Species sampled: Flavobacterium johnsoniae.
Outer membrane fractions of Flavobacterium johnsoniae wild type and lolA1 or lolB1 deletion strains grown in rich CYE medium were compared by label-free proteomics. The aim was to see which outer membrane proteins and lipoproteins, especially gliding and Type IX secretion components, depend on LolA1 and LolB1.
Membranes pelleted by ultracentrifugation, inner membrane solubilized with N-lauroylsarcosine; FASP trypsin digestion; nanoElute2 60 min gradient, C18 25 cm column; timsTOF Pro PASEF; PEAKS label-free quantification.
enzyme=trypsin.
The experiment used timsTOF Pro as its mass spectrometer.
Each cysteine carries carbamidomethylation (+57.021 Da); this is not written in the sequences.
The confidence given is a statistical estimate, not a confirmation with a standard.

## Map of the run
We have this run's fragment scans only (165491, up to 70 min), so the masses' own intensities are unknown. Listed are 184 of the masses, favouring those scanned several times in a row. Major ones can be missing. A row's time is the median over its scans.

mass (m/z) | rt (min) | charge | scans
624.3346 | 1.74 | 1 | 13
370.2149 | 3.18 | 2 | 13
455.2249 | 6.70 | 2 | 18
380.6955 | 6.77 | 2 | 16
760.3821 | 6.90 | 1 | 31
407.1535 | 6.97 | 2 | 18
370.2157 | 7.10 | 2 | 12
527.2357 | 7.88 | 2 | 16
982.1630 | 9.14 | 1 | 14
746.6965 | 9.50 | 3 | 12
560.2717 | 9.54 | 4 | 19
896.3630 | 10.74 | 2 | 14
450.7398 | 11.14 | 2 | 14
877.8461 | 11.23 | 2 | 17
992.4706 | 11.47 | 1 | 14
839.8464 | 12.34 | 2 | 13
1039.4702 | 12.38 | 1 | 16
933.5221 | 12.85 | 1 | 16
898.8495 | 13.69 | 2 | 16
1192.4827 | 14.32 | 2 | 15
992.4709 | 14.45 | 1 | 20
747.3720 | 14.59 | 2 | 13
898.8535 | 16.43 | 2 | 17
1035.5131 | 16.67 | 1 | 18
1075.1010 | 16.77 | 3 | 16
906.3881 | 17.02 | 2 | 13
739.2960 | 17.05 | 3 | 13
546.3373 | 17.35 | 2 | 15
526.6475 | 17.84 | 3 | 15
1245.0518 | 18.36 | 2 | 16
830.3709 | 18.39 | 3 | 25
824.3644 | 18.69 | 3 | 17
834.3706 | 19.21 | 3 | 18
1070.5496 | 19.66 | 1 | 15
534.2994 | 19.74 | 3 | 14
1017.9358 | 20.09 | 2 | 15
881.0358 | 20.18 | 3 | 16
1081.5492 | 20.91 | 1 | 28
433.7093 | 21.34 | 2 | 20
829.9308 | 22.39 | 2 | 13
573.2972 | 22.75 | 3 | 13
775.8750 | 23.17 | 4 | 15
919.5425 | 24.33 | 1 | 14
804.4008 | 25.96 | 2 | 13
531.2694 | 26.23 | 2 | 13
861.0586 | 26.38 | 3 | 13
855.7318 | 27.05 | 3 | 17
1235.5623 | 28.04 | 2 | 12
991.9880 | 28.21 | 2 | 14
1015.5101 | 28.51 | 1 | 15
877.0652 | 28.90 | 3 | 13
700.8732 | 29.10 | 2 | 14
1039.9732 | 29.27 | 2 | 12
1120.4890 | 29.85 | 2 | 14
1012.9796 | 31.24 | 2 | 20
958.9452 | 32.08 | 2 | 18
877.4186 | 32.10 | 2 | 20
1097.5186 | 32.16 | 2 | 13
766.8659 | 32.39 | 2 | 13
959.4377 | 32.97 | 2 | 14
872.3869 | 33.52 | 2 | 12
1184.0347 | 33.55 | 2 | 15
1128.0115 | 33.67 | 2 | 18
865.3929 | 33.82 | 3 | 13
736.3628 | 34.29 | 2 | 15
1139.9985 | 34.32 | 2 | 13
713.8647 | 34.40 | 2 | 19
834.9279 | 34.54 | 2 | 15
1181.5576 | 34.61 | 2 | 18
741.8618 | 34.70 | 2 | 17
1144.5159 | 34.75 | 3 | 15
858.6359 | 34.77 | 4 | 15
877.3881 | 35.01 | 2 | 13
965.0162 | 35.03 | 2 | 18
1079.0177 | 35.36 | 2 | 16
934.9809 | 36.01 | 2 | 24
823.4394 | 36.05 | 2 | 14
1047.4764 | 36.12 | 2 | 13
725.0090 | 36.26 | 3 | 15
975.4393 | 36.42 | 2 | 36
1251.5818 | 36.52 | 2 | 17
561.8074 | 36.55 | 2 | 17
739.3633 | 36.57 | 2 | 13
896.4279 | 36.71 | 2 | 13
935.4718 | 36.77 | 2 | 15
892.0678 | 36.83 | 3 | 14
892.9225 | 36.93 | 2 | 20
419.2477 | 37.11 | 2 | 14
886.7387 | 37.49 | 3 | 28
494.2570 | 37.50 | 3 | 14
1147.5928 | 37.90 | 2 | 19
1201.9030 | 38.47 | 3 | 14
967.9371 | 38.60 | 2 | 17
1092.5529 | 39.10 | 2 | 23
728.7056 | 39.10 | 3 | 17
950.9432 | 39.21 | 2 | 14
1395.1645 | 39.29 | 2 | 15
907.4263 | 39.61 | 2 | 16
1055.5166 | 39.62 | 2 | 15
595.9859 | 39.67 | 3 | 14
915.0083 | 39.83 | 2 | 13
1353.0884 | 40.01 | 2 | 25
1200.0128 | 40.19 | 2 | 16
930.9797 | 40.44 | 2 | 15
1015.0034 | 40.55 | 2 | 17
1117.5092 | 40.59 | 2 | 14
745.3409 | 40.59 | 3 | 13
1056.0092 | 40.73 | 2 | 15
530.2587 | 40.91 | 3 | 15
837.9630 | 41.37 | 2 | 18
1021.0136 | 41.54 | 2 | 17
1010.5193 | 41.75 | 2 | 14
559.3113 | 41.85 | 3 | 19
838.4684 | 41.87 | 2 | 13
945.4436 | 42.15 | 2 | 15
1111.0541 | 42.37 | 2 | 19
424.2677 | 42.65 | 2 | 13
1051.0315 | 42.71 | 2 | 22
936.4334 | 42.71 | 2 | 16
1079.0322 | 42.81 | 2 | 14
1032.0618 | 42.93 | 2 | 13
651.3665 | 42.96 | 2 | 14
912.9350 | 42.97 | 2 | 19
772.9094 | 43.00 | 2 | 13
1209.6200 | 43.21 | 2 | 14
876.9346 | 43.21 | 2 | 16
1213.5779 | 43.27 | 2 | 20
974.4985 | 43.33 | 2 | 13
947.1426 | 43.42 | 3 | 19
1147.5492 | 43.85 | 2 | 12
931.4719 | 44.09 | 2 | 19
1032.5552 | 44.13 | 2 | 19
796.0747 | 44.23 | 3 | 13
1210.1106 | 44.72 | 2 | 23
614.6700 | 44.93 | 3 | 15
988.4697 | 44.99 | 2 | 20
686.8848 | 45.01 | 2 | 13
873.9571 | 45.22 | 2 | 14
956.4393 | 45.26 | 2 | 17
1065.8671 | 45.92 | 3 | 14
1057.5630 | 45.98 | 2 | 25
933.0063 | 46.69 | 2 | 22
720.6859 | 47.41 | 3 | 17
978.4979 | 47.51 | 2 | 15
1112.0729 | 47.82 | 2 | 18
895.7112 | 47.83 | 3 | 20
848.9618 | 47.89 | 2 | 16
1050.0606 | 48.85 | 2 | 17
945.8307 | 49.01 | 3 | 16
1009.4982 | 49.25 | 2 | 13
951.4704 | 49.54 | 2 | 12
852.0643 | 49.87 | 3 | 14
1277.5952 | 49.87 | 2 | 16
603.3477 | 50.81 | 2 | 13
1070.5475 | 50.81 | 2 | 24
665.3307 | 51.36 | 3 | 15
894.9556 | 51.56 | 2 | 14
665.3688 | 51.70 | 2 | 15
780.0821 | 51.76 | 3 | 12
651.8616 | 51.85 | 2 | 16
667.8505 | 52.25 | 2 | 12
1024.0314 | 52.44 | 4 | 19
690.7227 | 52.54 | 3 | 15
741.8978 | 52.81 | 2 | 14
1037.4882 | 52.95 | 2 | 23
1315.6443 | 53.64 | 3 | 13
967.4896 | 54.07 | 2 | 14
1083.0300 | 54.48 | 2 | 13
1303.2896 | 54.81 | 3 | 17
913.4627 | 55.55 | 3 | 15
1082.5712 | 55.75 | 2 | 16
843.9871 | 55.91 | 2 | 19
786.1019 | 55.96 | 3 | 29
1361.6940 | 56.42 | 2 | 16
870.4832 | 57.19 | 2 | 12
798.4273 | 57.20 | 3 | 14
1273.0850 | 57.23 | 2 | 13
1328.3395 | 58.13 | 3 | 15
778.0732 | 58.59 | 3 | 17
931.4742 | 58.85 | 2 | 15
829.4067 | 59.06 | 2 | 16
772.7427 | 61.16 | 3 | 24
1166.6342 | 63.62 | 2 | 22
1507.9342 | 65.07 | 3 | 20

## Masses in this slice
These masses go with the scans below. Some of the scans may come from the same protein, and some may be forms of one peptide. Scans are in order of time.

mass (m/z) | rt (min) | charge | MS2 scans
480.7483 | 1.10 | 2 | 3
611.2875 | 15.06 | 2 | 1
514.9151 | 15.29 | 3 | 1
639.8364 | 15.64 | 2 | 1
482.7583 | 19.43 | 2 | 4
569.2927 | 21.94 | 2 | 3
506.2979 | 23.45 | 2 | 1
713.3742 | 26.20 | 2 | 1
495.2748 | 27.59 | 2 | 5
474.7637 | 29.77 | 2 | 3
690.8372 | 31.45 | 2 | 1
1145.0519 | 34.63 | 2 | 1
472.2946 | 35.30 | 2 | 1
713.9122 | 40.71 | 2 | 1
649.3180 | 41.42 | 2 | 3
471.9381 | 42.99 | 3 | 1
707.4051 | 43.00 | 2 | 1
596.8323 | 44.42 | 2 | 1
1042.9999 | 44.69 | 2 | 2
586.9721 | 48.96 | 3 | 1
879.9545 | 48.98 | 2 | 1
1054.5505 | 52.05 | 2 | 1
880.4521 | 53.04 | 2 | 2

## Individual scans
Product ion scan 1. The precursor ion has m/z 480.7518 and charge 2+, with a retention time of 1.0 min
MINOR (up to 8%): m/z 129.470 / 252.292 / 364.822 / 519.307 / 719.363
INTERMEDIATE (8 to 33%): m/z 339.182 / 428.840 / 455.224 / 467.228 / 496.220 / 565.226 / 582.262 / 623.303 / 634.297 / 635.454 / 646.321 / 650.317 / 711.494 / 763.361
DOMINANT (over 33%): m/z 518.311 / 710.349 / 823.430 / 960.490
Fragment assignments: 467.228 -> y3 +EYR, 582.262 -> y4 +D, 710.349 -> y5 +K, 823.430 -> y6 +I, 623.303 -> b5, 565.226 -> y4-NH3, 960.490 -> p
Peptide: HIKDEYR
Certainty: 99%
Next best: nothing close

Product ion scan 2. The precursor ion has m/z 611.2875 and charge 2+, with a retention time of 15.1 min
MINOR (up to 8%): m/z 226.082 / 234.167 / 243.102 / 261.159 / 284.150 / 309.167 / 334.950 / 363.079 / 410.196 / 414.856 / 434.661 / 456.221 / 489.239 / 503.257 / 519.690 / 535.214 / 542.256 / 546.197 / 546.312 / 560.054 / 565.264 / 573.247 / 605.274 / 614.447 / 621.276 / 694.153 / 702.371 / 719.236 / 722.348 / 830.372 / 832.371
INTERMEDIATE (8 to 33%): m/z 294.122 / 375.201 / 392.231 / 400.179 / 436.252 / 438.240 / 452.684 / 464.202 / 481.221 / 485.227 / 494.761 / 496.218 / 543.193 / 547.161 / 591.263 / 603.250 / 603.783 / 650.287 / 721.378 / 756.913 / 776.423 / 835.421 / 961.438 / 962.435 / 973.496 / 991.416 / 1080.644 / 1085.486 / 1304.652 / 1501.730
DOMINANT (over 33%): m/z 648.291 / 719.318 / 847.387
Fragment assignments: 591.263 -> y5, 648.291 -> y6 +G, 719.318 -> y7 +A, 847.387 -> y8 +Q, 961.438 -> y9 +N, 481.221 -> y9 2+, 261.159 -> b2 +FI, 375.201 -> b3 +N, 503.257 -> b4 +Q, 702.371 -> b7 +AGA, 830.372 -> y8-NH3
Peptide: FINQAGACNAR
Certainty: 90%
Next best: nothing close

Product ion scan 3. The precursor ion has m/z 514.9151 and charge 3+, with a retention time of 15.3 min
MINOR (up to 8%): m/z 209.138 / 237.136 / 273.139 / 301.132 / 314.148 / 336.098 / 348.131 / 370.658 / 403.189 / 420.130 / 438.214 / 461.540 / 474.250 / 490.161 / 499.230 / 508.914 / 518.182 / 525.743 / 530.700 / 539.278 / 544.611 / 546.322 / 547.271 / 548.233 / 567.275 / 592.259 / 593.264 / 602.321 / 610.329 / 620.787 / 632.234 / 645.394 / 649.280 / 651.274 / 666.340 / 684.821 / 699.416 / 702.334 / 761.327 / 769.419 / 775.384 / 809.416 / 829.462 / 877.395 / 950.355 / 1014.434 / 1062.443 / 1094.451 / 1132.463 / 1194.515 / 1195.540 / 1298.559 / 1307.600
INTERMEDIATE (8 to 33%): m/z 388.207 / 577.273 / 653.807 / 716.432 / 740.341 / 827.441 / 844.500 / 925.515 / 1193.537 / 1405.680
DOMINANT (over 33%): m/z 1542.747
Fragment assignments: 577.273 -> y6, 740.341 -> y7 +Y, 877.395 -> y8 +H, 1094.451 -> y10 +CG, 1193.537 -> y11 +V, 653.807 -> y12 2+ +I, 1405.680 -> y13 +V, 237.136 -> b2 +HV, 666.340 -> b6, 592.259 -> b10 2+, 649.280 -> b12 2+ +GG, 209.138 -> a2, 508.914 -> p-H2O 3+, 518.182 -> internal CGHY
Peptide: HVIVCGHYGCGGVK
Certainty: 99%
Next best: nothing close
Probably co-isolated: NAQAVLAQSK [z=2] - 314.148 -> b3, 546.322 -> y5, 645.394 -> y6, 716.432 -> y7

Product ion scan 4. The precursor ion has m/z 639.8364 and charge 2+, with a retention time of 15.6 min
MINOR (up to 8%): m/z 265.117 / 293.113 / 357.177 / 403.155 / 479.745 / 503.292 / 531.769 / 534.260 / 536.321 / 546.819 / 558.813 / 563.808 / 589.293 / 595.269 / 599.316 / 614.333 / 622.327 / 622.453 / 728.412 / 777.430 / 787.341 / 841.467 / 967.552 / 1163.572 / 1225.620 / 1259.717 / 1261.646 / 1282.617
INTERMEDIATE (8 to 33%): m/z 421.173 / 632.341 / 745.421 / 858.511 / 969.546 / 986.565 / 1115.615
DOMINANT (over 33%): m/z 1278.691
Fragment assignments: 503.292 -> y4, 632.341 -> y5 +E, 745.421 -> y6 +L, 858.511 -> y7 +I, 986.565 -> y8 +Q, 1115.615 -> y9 +E, 293.113 -> b2 +YE, 421.173 -> b3 +Q, 534.260 -> b4 +I, 614.333 -> y5-H2O, 841.467 -> y7-NH3, 969.546 -> y8-NH3, 403.155 -> b3-H2O, 265.117 -> a2, 357.177 -> internal LEN
Peptide: YEQILENNKK
Certainty: 99%
Next best: nothing close

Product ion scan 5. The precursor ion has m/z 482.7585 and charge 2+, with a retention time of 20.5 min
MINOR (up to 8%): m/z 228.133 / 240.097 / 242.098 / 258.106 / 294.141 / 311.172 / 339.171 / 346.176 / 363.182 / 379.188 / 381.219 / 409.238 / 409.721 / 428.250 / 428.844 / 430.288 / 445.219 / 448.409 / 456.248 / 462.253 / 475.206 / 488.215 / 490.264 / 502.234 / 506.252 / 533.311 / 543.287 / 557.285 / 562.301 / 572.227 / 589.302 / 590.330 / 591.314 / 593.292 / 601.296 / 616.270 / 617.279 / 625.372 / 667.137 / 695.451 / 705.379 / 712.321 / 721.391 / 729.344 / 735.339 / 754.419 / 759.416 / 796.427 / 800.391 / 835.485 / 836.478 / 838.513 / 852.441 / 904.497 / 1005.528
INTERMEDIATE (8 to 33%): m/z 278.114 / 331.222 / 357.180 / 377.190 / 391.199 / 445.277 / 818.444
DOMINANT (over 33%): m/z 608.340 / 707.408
Fragment assignments: 445.277 -> y4, 608.340 -> y5 +Y, 707.408 -> y6 +V, 258.106 -> b2 +EQ, 357.180 -> b3 +V, 428.250 -> y4-NH3, 591.314 -> y5-NH3, 818.444 -> y7-NH3, 409.721 -> y7-NH3 2+, 240.097 -> b2-H2O, 502.234 -> b4-H2O, 616.270 -> b5-H2O, 800.391 -> b7-H2O, 228.133 -> internal QV, 278.114 -> internal YN, 391.199 -> internal QVY, 490.264 -> internal VYNL
Peptide: EQVYNLAK
Certainty: 90%
Next best: nothing close

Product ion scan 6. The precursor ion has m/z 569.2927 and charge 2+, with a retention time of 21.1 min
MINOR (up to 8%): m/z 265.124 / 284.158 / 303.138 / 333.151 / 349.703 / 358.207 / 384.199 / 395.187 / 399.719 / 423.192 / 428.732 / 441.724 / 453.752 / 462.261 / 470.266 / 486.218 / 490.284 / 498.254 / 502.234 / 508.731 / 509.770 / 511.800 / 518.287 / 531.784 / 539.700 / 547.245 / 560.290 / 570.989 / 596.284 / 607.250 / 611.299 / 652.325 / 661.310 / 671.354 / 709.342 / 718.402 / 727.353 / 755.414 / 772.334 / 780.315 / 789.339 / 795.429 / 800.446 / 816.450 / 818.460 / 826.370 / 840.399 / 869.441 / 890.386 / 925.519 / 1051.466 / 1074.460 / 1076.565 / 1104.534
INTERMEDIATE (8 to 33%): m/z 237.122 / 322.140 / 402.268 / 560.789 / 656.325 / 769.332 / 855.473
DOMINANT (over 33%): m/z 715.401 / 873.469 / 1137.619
Fragment assignments: 402.268 -> y4, 715.401 -> y7 +PTD, 358.207 -> y7 2+, 816.450 -> y8 +T, 873.469 -> y9 +G, 322.140 -> b3 +TYG, 423.192 -> b4 +T, 399.719 -> y8-H2O 2+, 855.473 -> y9-H2O, 428.732 -> y9-NH3 2+, 509.770 -> y10-H2O 2+, 502.234 -> b5-H2O, 789.339 -> b8-H2O, 237.122 -> a2, 560.290 -> p-H2O 2+, 560.789 -> p-NH3 2+, 498.254 -> internal PTDAI
Peptide: TYGTPTDAIAK
Certainty: 90%
Next best: nothing close

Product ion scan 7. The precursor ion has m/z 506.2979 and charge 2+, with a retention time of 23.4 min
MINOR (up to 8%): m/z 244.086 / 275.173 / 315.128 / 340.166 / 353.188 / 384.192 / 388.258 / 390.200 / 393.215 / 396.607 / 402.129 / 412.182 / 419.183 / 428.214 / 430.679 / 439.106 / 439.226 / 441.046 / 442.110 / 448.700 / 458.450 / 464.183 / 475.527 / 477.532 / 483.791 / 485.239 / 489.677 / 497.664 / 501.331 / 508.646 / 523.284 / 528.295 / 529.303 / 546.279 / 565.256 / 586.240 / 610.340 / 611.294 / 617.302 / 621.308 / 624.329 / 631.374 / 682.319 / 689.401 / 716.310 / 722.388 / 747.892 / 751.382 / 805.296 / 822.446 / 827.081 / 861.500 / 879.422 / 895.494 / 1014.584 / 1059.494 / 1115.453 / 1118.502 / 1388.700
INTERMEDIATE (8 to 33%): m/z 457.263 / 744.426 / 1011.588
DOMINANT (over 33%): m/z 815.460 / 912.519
Fragment assignments: 275.173 -> y3 +GAK, 388.258 -> y4 +I, 501.331 -> y5 +I, 744.426 -> y7 +NE, 815.460 -> y8 +A, 912.519 -> y9 +P, 624.329 -> b6, 895.494 -> y9-NH3, 1011.588 -> p, 315.128 -> internal ANE, 412.182 -> internal PANE, 428.214 -> internal ANEI
Peptide: VPANEIIGAK
Certainty: 99%
Next best: nothing close

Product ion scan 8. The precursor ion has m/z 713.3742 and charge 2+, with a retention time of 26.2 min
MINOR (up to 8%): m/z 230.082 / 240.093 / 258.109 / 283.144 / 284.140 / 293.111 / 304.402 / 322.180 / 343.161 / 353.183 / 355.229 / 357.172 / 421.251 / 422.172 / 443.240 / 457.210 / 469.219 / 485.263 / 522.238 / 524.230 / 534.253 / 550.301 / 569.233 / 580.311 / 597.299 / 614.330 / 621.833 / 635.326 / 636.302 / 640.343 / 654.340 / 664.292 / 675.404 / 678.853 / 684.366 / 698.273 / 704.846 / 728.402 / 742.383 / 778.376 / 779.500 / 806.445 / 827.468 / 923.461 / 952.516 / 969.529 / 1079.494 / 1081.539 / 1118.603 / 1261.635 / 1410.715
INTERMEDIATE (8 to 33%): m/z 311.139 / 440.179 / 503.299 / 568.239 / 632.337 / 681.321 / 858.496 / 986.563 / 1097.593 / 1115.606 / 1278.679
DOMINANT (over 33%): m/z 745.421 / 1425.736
Compared with scan 4, the neutral mass is about 147.08 Da heavier. Shared peaks include scan 4's y4, y5, y6, y7, y8 and y9. Moved by the same mass: scan 4's b2 to 440.179 (b3 here), b3 to 568.239 (b4 here), b4 to 681.321 (b5 here).
Fragment assignments: 503.299 -> y4, 632.337 -> y5 +E, 745.421 -> y6 +L, 858.496 -> y7 +I, 986.563 -> y8 +Q, 1115.606 -> y9 +E, 1278.679 -> y10 +Y, 311.139 -> b2 +FY, 440.179 -> b3 +E, 568.239 -> b4 +Q, 681.321 -> b5 +I, 923.461 -> b7 +LE, 614.330 -> y5-H2O, 728.402 -> y6-NH3, 969.529 -> y8-NH3, 485.263 -> y8-NH3 2+, 1097.593 -> y9-H2O, 422.172 -> b3-H2O, 664.292 -> b5-NH3, 1261.635 -> b10-H2O, 283.144 -> a2, 704.846 -> p-NH3 2+, 1425.736 -> p, 258.109 -> internal EQ, 293.111 -> internal YE, 534.253 -> internal YEQI
Peptide: FYEQILENNKK
Certainty: 99%
Next best: nothing close

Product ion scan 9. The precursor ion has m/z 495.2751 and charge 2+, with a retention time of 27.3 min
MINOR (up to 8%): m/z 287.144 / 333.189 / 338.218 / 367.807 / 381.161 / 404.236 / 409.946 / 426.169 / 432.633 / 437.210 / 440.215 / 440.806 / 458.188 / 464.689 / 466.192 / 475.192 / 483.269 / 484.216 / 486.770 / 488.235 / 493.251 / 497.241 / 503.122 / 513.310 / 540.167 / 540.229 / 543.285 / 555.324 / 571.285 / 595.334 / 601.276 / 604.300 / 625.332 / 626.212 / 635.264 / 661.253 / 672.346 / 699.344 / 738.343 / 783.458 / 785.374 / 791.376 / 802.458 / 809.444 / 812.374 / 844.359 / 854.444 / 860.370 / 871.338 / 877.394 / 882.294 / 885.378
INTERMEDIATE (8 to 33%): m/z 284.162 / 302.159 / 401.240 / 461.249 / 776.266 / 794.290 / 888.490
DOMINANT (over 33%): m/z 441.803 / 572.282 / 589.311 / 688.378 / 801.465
Fragment assignments: 333.189 -> y2 +WK, 404.236 -> y3 +A, 461.249 -> y4 +G, 589.311 -> y5 +Q, 688.378 -> y6 +V, 801.465 -> y7 +I, 888.490 -> y8 +S, 401.240 -> b4, 572.282 -> y5-NH3, 284.162 -> b3-H2O, 486.770 -> p-NH3 2+
Peptide: TSIVQGAWK
Certainty: 99%
Next best: nothing close

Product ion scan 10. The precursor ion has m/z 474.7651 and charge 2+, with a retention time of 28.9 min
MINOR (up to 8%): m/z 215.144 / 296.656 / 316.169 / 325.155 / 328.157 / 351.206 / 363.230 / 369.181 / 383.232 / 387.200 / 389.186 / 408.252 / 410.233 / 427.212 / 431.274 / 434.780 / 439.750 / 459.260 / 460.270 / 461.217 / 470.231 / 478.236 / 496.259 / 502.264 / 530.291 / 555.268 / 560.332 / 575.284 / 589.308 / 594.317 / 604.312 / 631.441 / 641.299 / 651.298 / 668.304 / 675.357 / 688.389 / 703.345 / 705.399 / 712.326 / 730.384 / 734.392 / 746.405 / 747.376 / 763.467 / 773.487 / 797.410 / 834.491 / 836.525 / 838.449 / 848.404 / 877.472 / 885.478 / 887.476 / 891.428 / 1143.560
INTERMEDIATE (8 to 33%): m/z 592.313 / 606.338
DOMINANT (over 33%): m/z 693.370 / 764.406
Fragment assignments: 606.338 -> y5, 693.370 -> y6 +S, 764.406 -> y7 +A, 604.312 -> b6, 589.308 -> y5-NH3, 675.357 -> y6-H2O, 746.405 -> y7-H2O, 747.376 -> y7-NH3
Peptide: AIASFNGIR
Certainty: 98%
Next best: nothing close

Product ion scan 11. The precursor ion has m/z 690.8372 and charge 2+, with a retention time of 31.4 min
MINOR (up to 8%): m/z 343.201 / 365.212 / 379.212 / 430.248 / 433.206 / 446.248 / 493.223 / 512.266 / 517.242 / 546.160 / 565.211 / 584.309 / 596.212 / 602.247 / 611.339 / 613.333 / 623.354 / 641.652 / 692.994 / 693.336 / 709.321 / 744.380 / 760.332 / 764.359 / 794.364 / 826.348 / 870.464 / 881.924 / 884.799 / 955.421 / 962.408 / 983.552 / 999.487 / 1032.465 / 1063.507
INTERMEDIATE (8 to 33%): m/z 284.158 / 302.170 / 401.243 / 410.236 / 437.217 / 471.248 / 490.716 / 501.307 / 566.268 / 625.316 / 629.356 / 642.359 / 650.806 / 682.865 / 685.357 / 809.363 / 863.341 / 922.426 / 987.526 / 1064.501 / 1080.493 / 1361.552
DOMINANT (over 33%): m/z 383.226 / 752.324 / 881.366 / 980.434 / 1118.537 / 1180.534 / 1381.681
Fragment assignments: 437.217 -> y3 +FDR, 566.268 -> y4 +E, 752.324 -> y6 +AD, 881.366 -> y7 +E, 980.434 -> y8 +V, 490.716 -> y8 2+, 1180.534 -> y10 +TV, 302.170 -> b3 +TVT, 401.243 -> b4 +V, 629.356 -> b6 +VE, 863.341 -> y7-H2O, 962.408 -> y8-H2O, 284.158 -> b3-H2O, 383.226 -> b4-H2O, 611.339 -> b6-H2O
Peptide: TVTVVEADEFDR
Certainty: 99%
Next best: nothing close

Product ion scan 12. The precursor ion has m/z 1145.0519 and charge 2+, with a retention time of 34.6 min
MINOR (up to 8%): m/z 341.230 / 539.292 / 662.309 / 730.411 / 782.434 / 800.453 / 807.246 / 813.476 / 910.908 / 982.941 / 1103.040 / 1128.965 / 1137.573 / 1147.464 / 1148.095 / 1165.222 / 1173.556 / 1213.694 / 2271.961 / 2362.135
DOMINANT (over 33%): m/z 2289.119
Fragment assignments: 662.309 -> y5, 800.453 -> b8, 1147.464 -> y10-NH3, 782.434 -> b8-H2O, 2289.119 -> p
Peptide: QVLLTSSAPDLSNSDVQETER
Certainty: 60%
Next best: nothing close

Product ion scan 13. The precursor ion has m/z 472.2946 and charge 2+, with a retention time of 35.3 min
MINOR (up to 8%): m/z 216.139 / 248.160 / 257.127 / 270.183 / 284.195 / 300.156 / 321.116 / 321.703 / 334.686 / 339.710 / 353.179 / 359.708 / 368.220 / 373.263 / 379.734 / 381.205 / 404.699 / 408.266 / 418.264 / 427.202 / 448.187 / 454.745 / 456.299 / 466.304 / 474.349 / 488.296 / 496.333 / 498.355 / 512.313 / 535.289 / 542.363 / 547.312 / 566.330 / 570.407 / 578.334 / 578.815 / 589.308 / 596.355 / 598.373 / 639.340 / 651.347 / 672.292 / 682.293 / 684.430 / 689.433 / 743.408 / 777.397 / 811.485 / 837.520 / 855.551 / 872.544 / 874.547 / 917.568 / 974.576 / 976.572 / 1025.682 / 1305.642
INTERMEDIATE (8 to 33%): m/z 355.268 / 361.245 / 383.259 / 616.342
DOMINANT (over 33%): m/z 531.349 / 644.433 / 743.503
Fragment assignments: 248.160 -> y2 +TK, 361.245 -> y3 +I, 531.349 -> y5 +GI, 644.433 -> y6 +L, 743.503 -> y7 +V, 872.544 -> y8 +E, 300.156 -> b3 +AEV, 270.183 -> internal VLG, 284.195 -> internal LGI
Peptide: AEVLGIITK
Certainty: 99%
Next best: nothing close

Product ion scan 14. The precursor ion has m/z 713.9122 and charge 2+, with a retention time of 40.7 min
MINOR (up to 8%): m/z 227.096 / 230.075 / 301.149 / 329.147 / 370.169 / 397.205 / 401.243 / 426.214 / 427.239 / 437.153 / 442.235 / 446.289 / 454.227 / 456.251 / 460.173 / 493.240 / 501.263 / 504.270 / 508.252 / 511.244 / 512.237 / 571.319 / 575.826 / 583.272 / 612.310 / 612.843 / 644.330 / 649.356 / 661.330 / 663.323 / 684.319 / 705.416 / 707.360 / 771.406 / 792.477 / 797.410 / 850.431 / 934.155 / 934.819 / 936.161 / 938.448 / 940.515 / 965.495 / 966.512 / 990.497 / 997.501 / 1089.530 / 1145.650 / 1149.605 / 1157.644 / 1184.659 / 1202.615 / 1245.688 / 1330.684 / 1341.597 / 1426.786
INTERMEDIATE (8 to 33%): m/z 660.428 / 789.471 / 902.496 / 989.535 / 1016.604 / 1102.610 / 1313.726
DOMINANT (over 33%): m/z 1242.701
Fragment assignments: 446.289 -> y4, 660.428 -> y6 +TI, 789.471 -> y7 +E, 1016.604 -> y9 +NI, 1145.650 -> y10 +E, 1242.701 -> y11 +P, 1313.726 -> y12 +A, 612.843 -> y11-H2O 2+, 850.431 -> b8-H2O, 1149.605 -> b11-H2O, 454.227 -> internal PENI, 583.272 -> internal PENIE, 684.319 -> internal PENIET
Peptide: IAPENIETISVLK
Certainty: 99%
Next best: nothing close

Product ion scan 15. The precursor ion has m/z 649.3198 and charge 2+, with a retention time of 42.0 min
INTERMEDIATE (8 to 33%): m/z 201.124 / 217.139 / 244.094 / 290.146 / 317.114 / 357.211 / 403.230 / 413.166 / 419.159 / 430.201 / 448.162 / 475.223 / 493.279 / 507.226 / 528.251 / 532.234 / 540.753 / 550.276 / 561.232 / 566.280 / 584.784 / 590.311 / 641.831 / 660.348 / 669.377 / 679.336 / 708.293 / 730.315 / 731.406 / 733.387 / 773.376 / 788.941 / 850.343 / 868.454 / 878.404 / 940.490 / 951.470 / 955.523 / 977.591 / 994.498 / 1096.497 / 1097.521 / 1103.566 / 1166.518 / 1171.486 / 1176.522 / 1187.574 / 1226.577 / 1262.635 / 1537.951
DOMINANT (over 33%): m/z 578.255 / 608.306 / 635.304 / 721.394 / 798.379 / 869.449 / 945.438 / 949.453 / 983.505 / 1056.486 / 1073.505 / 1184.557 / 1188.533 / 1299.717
Fragment assignments: 493.279 -> y4, 608.306 -> y5 +D, 721.394 -> y6 +L, 868.454 -> y7 +F, 1097.521 -> y9 +ND, 1184.557 -> y10 +S, 201.124 -> b2 +IS, 430.201 -> b4 +ND, 540.753 -> y9-NH3 2+, 413.166 -> b4-NH3
Peptide: ISNDFLDQAFK
Certainty: 90%
Next best: nothing close

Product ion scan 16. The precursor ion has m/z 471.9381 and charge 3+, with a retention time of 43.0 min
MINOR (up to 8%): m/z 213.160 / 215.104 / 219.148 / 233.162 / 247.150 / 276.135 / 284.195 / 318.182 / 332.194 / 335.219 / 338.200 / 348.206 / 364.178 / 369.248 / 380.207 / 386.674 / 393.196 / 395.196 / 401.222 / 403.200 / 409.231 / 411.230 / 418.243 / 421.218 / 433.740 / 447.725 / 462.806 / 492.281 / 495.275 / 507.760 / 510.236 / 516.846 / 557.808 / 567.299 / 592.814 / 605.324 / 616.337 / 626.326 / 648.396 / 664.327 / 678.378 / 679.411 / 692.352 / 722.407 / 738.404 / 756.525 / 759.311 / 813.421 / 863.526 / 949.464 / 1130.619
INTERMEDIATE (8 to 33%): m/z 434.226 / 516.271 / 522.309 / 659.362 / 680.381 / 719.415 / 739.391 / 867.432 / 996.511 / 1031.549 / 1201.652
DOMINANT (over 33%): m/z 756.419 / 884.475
Fragment assignments: 522.309 -> y4, 659.362 -> y5 +H, 756.419 -> y6 +P, 884.475 -> y7 +Q, 1031.549 -> y8 +F, 516.271 -> y8 2+, 1130.619 -> y9 +V, 1201.652 -> y10 +A, 401.222 -> y10 3+, 213.160 -> b2 +VL, 284.195 -> b3 +A, 739.391 -> y6-NH3, 867.432 -> y7-NH3, 433.740 -> y7-H2O 2+, 434.226 -> y7-NH3 2+, 507.760 -> y8-NH3 2+, 592.814 -> y10-NH3 2+, 738.404 -> b7-NH3, 276.135 -> internal FQ, 318.182 -> internal AVF, 348.206 -> internal PHL, 495.275 -> internal PHLF
Peptide: VLAVFQPHLFSR
Certainty: 99%
Next best: nothing close

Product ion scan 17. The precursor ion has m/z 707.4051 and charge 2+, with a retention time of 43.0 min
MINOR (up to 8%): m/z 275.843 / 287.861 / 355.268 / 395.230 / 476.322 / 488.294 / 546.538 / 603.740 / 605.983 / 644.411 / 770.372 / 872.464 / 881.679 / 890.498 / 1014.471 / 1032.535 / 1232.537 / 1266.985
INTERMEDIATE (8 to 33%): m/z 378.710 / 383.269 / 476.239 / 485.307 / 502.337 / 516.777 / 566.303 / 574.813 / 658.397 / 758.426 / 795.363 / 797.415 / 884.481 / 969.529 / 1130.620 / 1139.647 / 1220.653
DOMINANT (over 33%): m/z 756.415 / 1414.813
Same neutral mass as scan 16, at another charge and at about the same time. Recurring here: that scan's y6, y7 and y9.
Fragment assignments: 756.415 -> y6, 378.710 -> y6 2+, 884.481 -> y7 +Q, 1130.620 -> y9 +VF, 383.269 -> b4, 658.397 -> b6 +FQ
Peptide: VLAVFQPHLFSR
Certainty: 90%
Next best: nothing close

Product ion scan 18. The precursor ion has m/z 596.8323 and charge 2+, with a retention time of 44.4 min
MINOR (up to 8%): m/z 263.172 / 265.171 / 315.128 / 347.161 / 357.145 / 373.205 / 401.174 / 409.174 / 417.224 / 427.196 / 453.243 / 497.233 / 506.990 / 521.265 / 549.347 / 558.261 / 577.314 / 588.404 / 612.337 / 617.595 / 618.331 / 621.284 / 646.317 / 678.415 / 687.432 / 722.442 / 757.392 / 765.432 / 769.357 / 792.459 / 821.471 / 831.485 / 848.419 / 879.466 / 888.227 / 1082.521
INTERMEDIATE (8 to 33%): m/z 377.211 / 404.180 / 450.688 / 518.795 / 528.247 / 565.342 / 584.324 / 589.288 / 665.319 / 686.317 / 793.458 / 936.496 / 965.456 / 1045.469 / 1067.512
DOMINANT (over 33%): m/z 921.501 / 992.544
Fragment assignments: 678.415 -> y6, 792.459 -> y7 +N, 921.501 -> y8 +E, 992.544 -> y9 +A, 497.233 -> b5-H2O, 757.392 -> b7-H2O, 315.128 -> internal AEN
Peptide: SIAENLFSIAK
Certainty: 99%
Next best: nothing close

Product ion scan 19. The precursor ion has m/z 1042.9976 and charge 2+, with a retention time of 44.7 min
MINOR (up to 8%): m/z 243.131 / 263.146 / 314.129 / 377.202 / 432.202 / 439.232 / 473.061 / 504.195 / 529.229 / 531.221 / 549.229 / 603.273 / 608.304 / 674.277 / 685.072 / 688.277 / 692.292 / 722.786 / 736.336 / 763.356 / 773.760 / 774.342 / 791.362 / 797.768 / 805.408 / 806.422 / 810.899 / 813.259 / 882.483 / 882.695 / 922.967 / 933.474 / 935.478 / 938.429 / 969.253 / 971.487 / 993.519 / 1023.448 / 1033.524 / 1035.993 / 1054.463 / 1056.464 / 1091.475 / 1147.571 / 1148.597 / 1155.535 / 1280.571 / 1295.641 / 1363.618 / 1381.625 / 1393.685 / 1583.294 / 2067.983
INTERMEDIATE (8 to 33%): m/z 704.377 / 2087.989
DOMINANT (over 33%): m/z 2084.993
Fragment assignments: 704.377 -> y6, 805.408 -> y7 +T, 933.474 -> y8 +Q, 1147.571 -> y10 +DV, 1393.685 -> y12 +VF, 243.131 -> b2 +IE, 529.229 -> b5 +DGN, 692.292 -> b6 +Y, 791.362 -> b7 +V, 938.429 -> b8 +F, 1280.571 -> b11 +DVQ, 1381.625 -> b12 +T, 674.277 -> b6-H2O, 774.342 -> b7-NH3, 1363.618 -> b12-H2O, 2084.993 -> p
Peptide: IEDGNYVFDVQTPSEIMK
Certainty: 90%
Next best: nothing close

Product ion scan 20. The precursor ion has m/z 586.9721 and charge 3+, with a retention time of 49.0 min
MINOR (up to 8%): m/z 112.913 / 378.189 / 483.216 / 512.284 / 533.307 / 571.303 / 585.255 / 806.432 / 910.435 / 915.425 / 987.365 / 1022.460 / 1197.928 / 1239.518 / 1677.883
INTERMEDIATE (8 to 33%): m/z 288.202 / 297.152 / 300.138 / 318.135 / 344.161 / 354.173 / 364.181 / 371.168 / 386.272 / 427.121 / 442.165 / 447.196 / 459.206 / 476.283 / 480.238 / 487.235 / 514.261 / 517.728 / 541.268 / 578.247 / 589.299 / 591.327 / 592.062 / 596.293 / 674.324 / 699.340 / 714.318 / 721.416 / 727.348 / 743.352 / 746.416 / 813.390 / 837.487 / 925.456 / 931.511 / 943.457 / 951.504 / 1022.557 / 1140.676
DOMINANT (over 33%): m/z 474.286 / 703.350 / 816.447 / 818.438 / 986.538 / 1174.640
Fragment assignments: 288.202 -> y2 +LR, 474.286 -> y3 +W, 703.350 -> y5 +DN, 816.447 -> y6 +I, 986.538 -> y8 +GI, 459.206 -> b5, 943.457 -> b10, 571.303 -> y4-NH3, 925.456 -> b10-H2O
Peptide: AAMGQQSVGIIDNWLR
Certainty: 45%
Next best: AAMGQQSVGIIDNWIR (confidence 45%)
Leucine and isoleucine cannot be told apart here.

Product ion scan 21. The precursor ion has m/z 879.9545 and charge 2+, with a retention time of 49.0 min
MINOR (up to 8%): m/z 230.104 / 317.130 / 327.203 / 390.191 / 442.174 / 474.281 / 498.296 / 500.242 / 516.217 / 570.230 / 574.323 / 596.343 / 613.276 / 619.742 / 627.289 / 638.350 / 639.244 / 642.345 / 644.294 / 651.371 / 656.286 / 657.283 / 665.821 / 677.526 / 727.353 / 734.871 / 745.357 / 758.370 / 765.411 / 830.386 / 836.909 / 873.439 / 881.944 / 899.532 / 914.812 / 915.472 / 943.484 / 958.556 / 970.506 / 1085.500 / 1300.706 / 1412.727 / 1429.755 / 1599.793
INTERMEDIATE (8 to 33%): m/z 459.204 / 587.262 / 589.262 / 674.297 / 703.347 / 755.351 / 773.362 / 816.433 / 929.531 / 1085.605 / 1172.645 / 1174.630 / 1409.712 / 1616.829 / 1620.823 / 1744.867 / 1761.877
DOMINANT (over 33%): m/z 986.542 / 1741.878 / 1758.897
Fragment assignments: 474.281 -> y3 +WLR, 703.347 -> y5 +DN, 816.433 -> y6 +I, 929.531 -> y7 +I, 986.542 -> y8 +G, 1085.605 -> y9 +V, 1172.645 -> y10 +S, 1300.706 -> y11 +Q, 1616.829 -> y14 +MGQ, 459.204 -> b5, 587.262 -> b6 +Q, 674.297 -> b7 +S, 773.362 -> b8 +V, 830.386 -> b9 +G, 642.345 -> y11-NH3 2+, 734.871 -> y13-NH3 2+, 1599.793 -> y14-NH3, 442.174 -> b5-NH3, 570.230 -> b6-NH3, 656.286 -> b7-H2O, 755.351 -> b8-H2O, 1758.897 -> p, 317.130 -> internal MGQ
Peptide: AAMGQQSVGIIDNWLR
Certainty: 50%
Next best: AAMGQQSVGIIDNWIR (confidence 50%)
Leucine and isoleucine cannot be told apart here.

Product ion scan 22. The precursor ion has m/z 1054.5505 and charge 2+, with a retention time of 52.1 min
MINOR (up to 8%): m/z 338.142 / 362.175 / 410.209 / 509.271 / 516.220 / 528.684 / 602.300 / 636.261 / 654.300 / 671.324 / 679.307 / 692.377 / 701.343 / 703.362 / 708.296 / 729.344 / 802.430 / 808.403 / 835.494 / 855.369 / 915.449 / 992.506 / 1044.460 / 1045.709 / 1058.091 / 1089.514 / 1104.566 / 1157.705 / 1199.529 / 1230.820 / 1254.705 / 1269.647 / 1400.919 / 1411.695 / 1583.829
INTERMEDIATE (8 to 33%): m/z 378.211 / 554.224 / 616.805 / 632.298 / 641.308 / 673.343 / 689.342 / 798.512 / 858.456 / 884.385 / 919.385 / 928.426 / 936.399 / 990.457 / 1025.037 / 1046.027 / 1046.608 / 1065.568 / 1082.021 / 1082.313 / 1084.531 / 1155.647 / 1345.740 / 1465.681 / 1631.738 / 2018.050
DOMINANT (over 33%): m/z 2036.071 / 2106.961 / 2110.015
Fragment assignments: no ion series assigned
Peptide: not identified

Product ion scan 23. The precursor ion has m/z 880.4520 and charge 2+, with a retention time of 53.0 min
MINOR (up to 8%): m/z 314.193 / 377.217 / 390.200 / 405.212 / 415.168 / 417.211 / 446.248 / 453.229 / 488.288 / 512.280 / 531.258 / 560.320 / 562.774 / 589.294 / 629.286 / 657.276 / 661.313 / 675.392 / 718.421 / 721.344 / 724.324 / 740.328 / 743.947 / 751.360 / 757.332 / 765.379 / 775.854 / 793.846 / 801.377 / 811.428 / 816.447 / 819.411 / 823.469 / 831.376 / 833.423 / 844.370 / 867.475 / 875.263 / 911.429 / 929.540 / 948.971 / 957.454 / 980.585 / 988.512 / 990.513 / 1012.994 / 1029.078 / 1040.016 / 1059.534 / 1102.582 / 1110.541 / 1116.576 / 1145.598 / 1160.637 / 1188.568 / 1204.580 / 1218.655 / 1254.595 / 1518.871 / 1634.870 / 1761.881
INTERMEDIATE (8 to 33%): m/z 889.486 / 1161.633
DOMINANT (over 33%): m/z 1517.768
Fragment assignments: 889.486 -> y7, 990.513 -> y8 +T, 1160.637 -> y10 +GI, 1517.768 -> y13 +PME, 1254.595 -> b11-H2O, 415.168 -> internal PMEG
Peptide: ELPMEGITSQWLLDK
Certainty: 90%
Next best: nothing close

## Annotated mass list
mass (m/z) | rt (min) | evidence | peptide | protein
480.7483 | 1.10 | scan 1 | HIKDEYR | Carbonic anhydrase 2 (A0A1M5IZK7)
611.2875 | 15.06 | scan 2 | FINQAGACNAR | Glycosyl transferase-like protein (A5FN86)
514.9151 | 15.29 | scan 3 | HVIVCGHYGCGGVK | Carbonic anhydrase 2 (A0A1M5IZK7)
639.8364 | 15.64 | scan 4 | YEQILENNKK | Carbonic anhydrase 2 (A0A1M5IZK7)
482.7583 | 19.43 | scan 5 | EQVYNLAK | Carbonic anhydrase 2 (A0A1M5IZK7)
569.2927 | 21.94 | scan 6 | TYGTPTDAIAK | murC
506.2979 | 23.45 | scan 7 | VPANEIIGAK | Carbonic anhydrase 2 (A0A1M5IZK7)
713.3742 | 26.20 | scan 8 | FYEQILENNKK | Carbonic anhydrase 2 (A0A1M5IZK7)
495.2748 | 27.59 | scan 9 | TSIVQGAWK | Carbonic anhydrase 2 (A0A1M5IZK7)
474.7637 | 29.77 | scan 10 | AIASFNGIR | murC
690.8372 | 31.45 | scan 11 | TVTVVEADEFDR | murC
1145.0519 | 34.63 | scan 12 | QVLLTSSAPDLSNSDVQETER (uncertain) | SusC-like TonB-dependent receptor (A5FEL8), if the peptide is right
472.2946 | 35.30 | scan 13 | AEVLGIITK | murC
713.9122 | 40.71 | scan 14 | IAPENIETISVLK | SusC-like TonB-dependent receptor (A5FEL8)
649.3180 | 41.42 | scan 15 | ISNDFLDQAFK | Glycosyl transferase-like protein (A5FN86)
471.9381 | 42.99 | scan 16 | VLAVFQPHLFSR | murC
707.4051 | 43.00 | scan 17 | VLAVFQPHLFSR | murC
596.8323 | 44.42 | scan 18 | SIAENLFSIAK | Glycosyl transferase-like protein (A5FN86)
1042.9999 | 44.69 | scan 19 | IEDGNYVFDVQTPSEIMK | murC
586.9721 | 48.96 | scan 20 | AAMGQQSVGIIDNWLR (I or L uncertain) | Carbonic anhydrase 2 (A0A1M5IZK7)
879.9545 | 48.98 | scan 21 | AAMGQQSVGIIDNWLR (I or L uncertain) | Carbonic anhydrase 2 (A0A1M5IZK7)
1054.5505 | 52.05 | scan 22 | unknown | -
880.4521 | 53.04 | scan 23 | ELPMEGITSQWLLDK | murC

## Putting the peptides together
- Scans 1, 3, 4, 5, 7, 8, 9, 20 and 21: 8 peptides of Carbonic anhydrase 2 (SAMN05444388_102319, A0A1M5IZK7). These scans cover residues 18-28, 62-71, 107-143 and 169-185 of its 225 residues.
- Scans 2, 15 and 18: 3 peptides of Glycosyl transferase-like protein (Fjoh_0298, A5FN86). These scans cover residues 27-37, 300-310 and 331-341 of its 512 residues.
- Scans 6, 10, 11, 13, 16, 17, 19 and 23: 7 peptides of UDP-N-acetylmuramate--L-alanine ligase (murC, A5FIY4). These scans cover residues 101-109, 161-172, 246-263, 287-306, 347-358 and 386-400 of its 449 residues.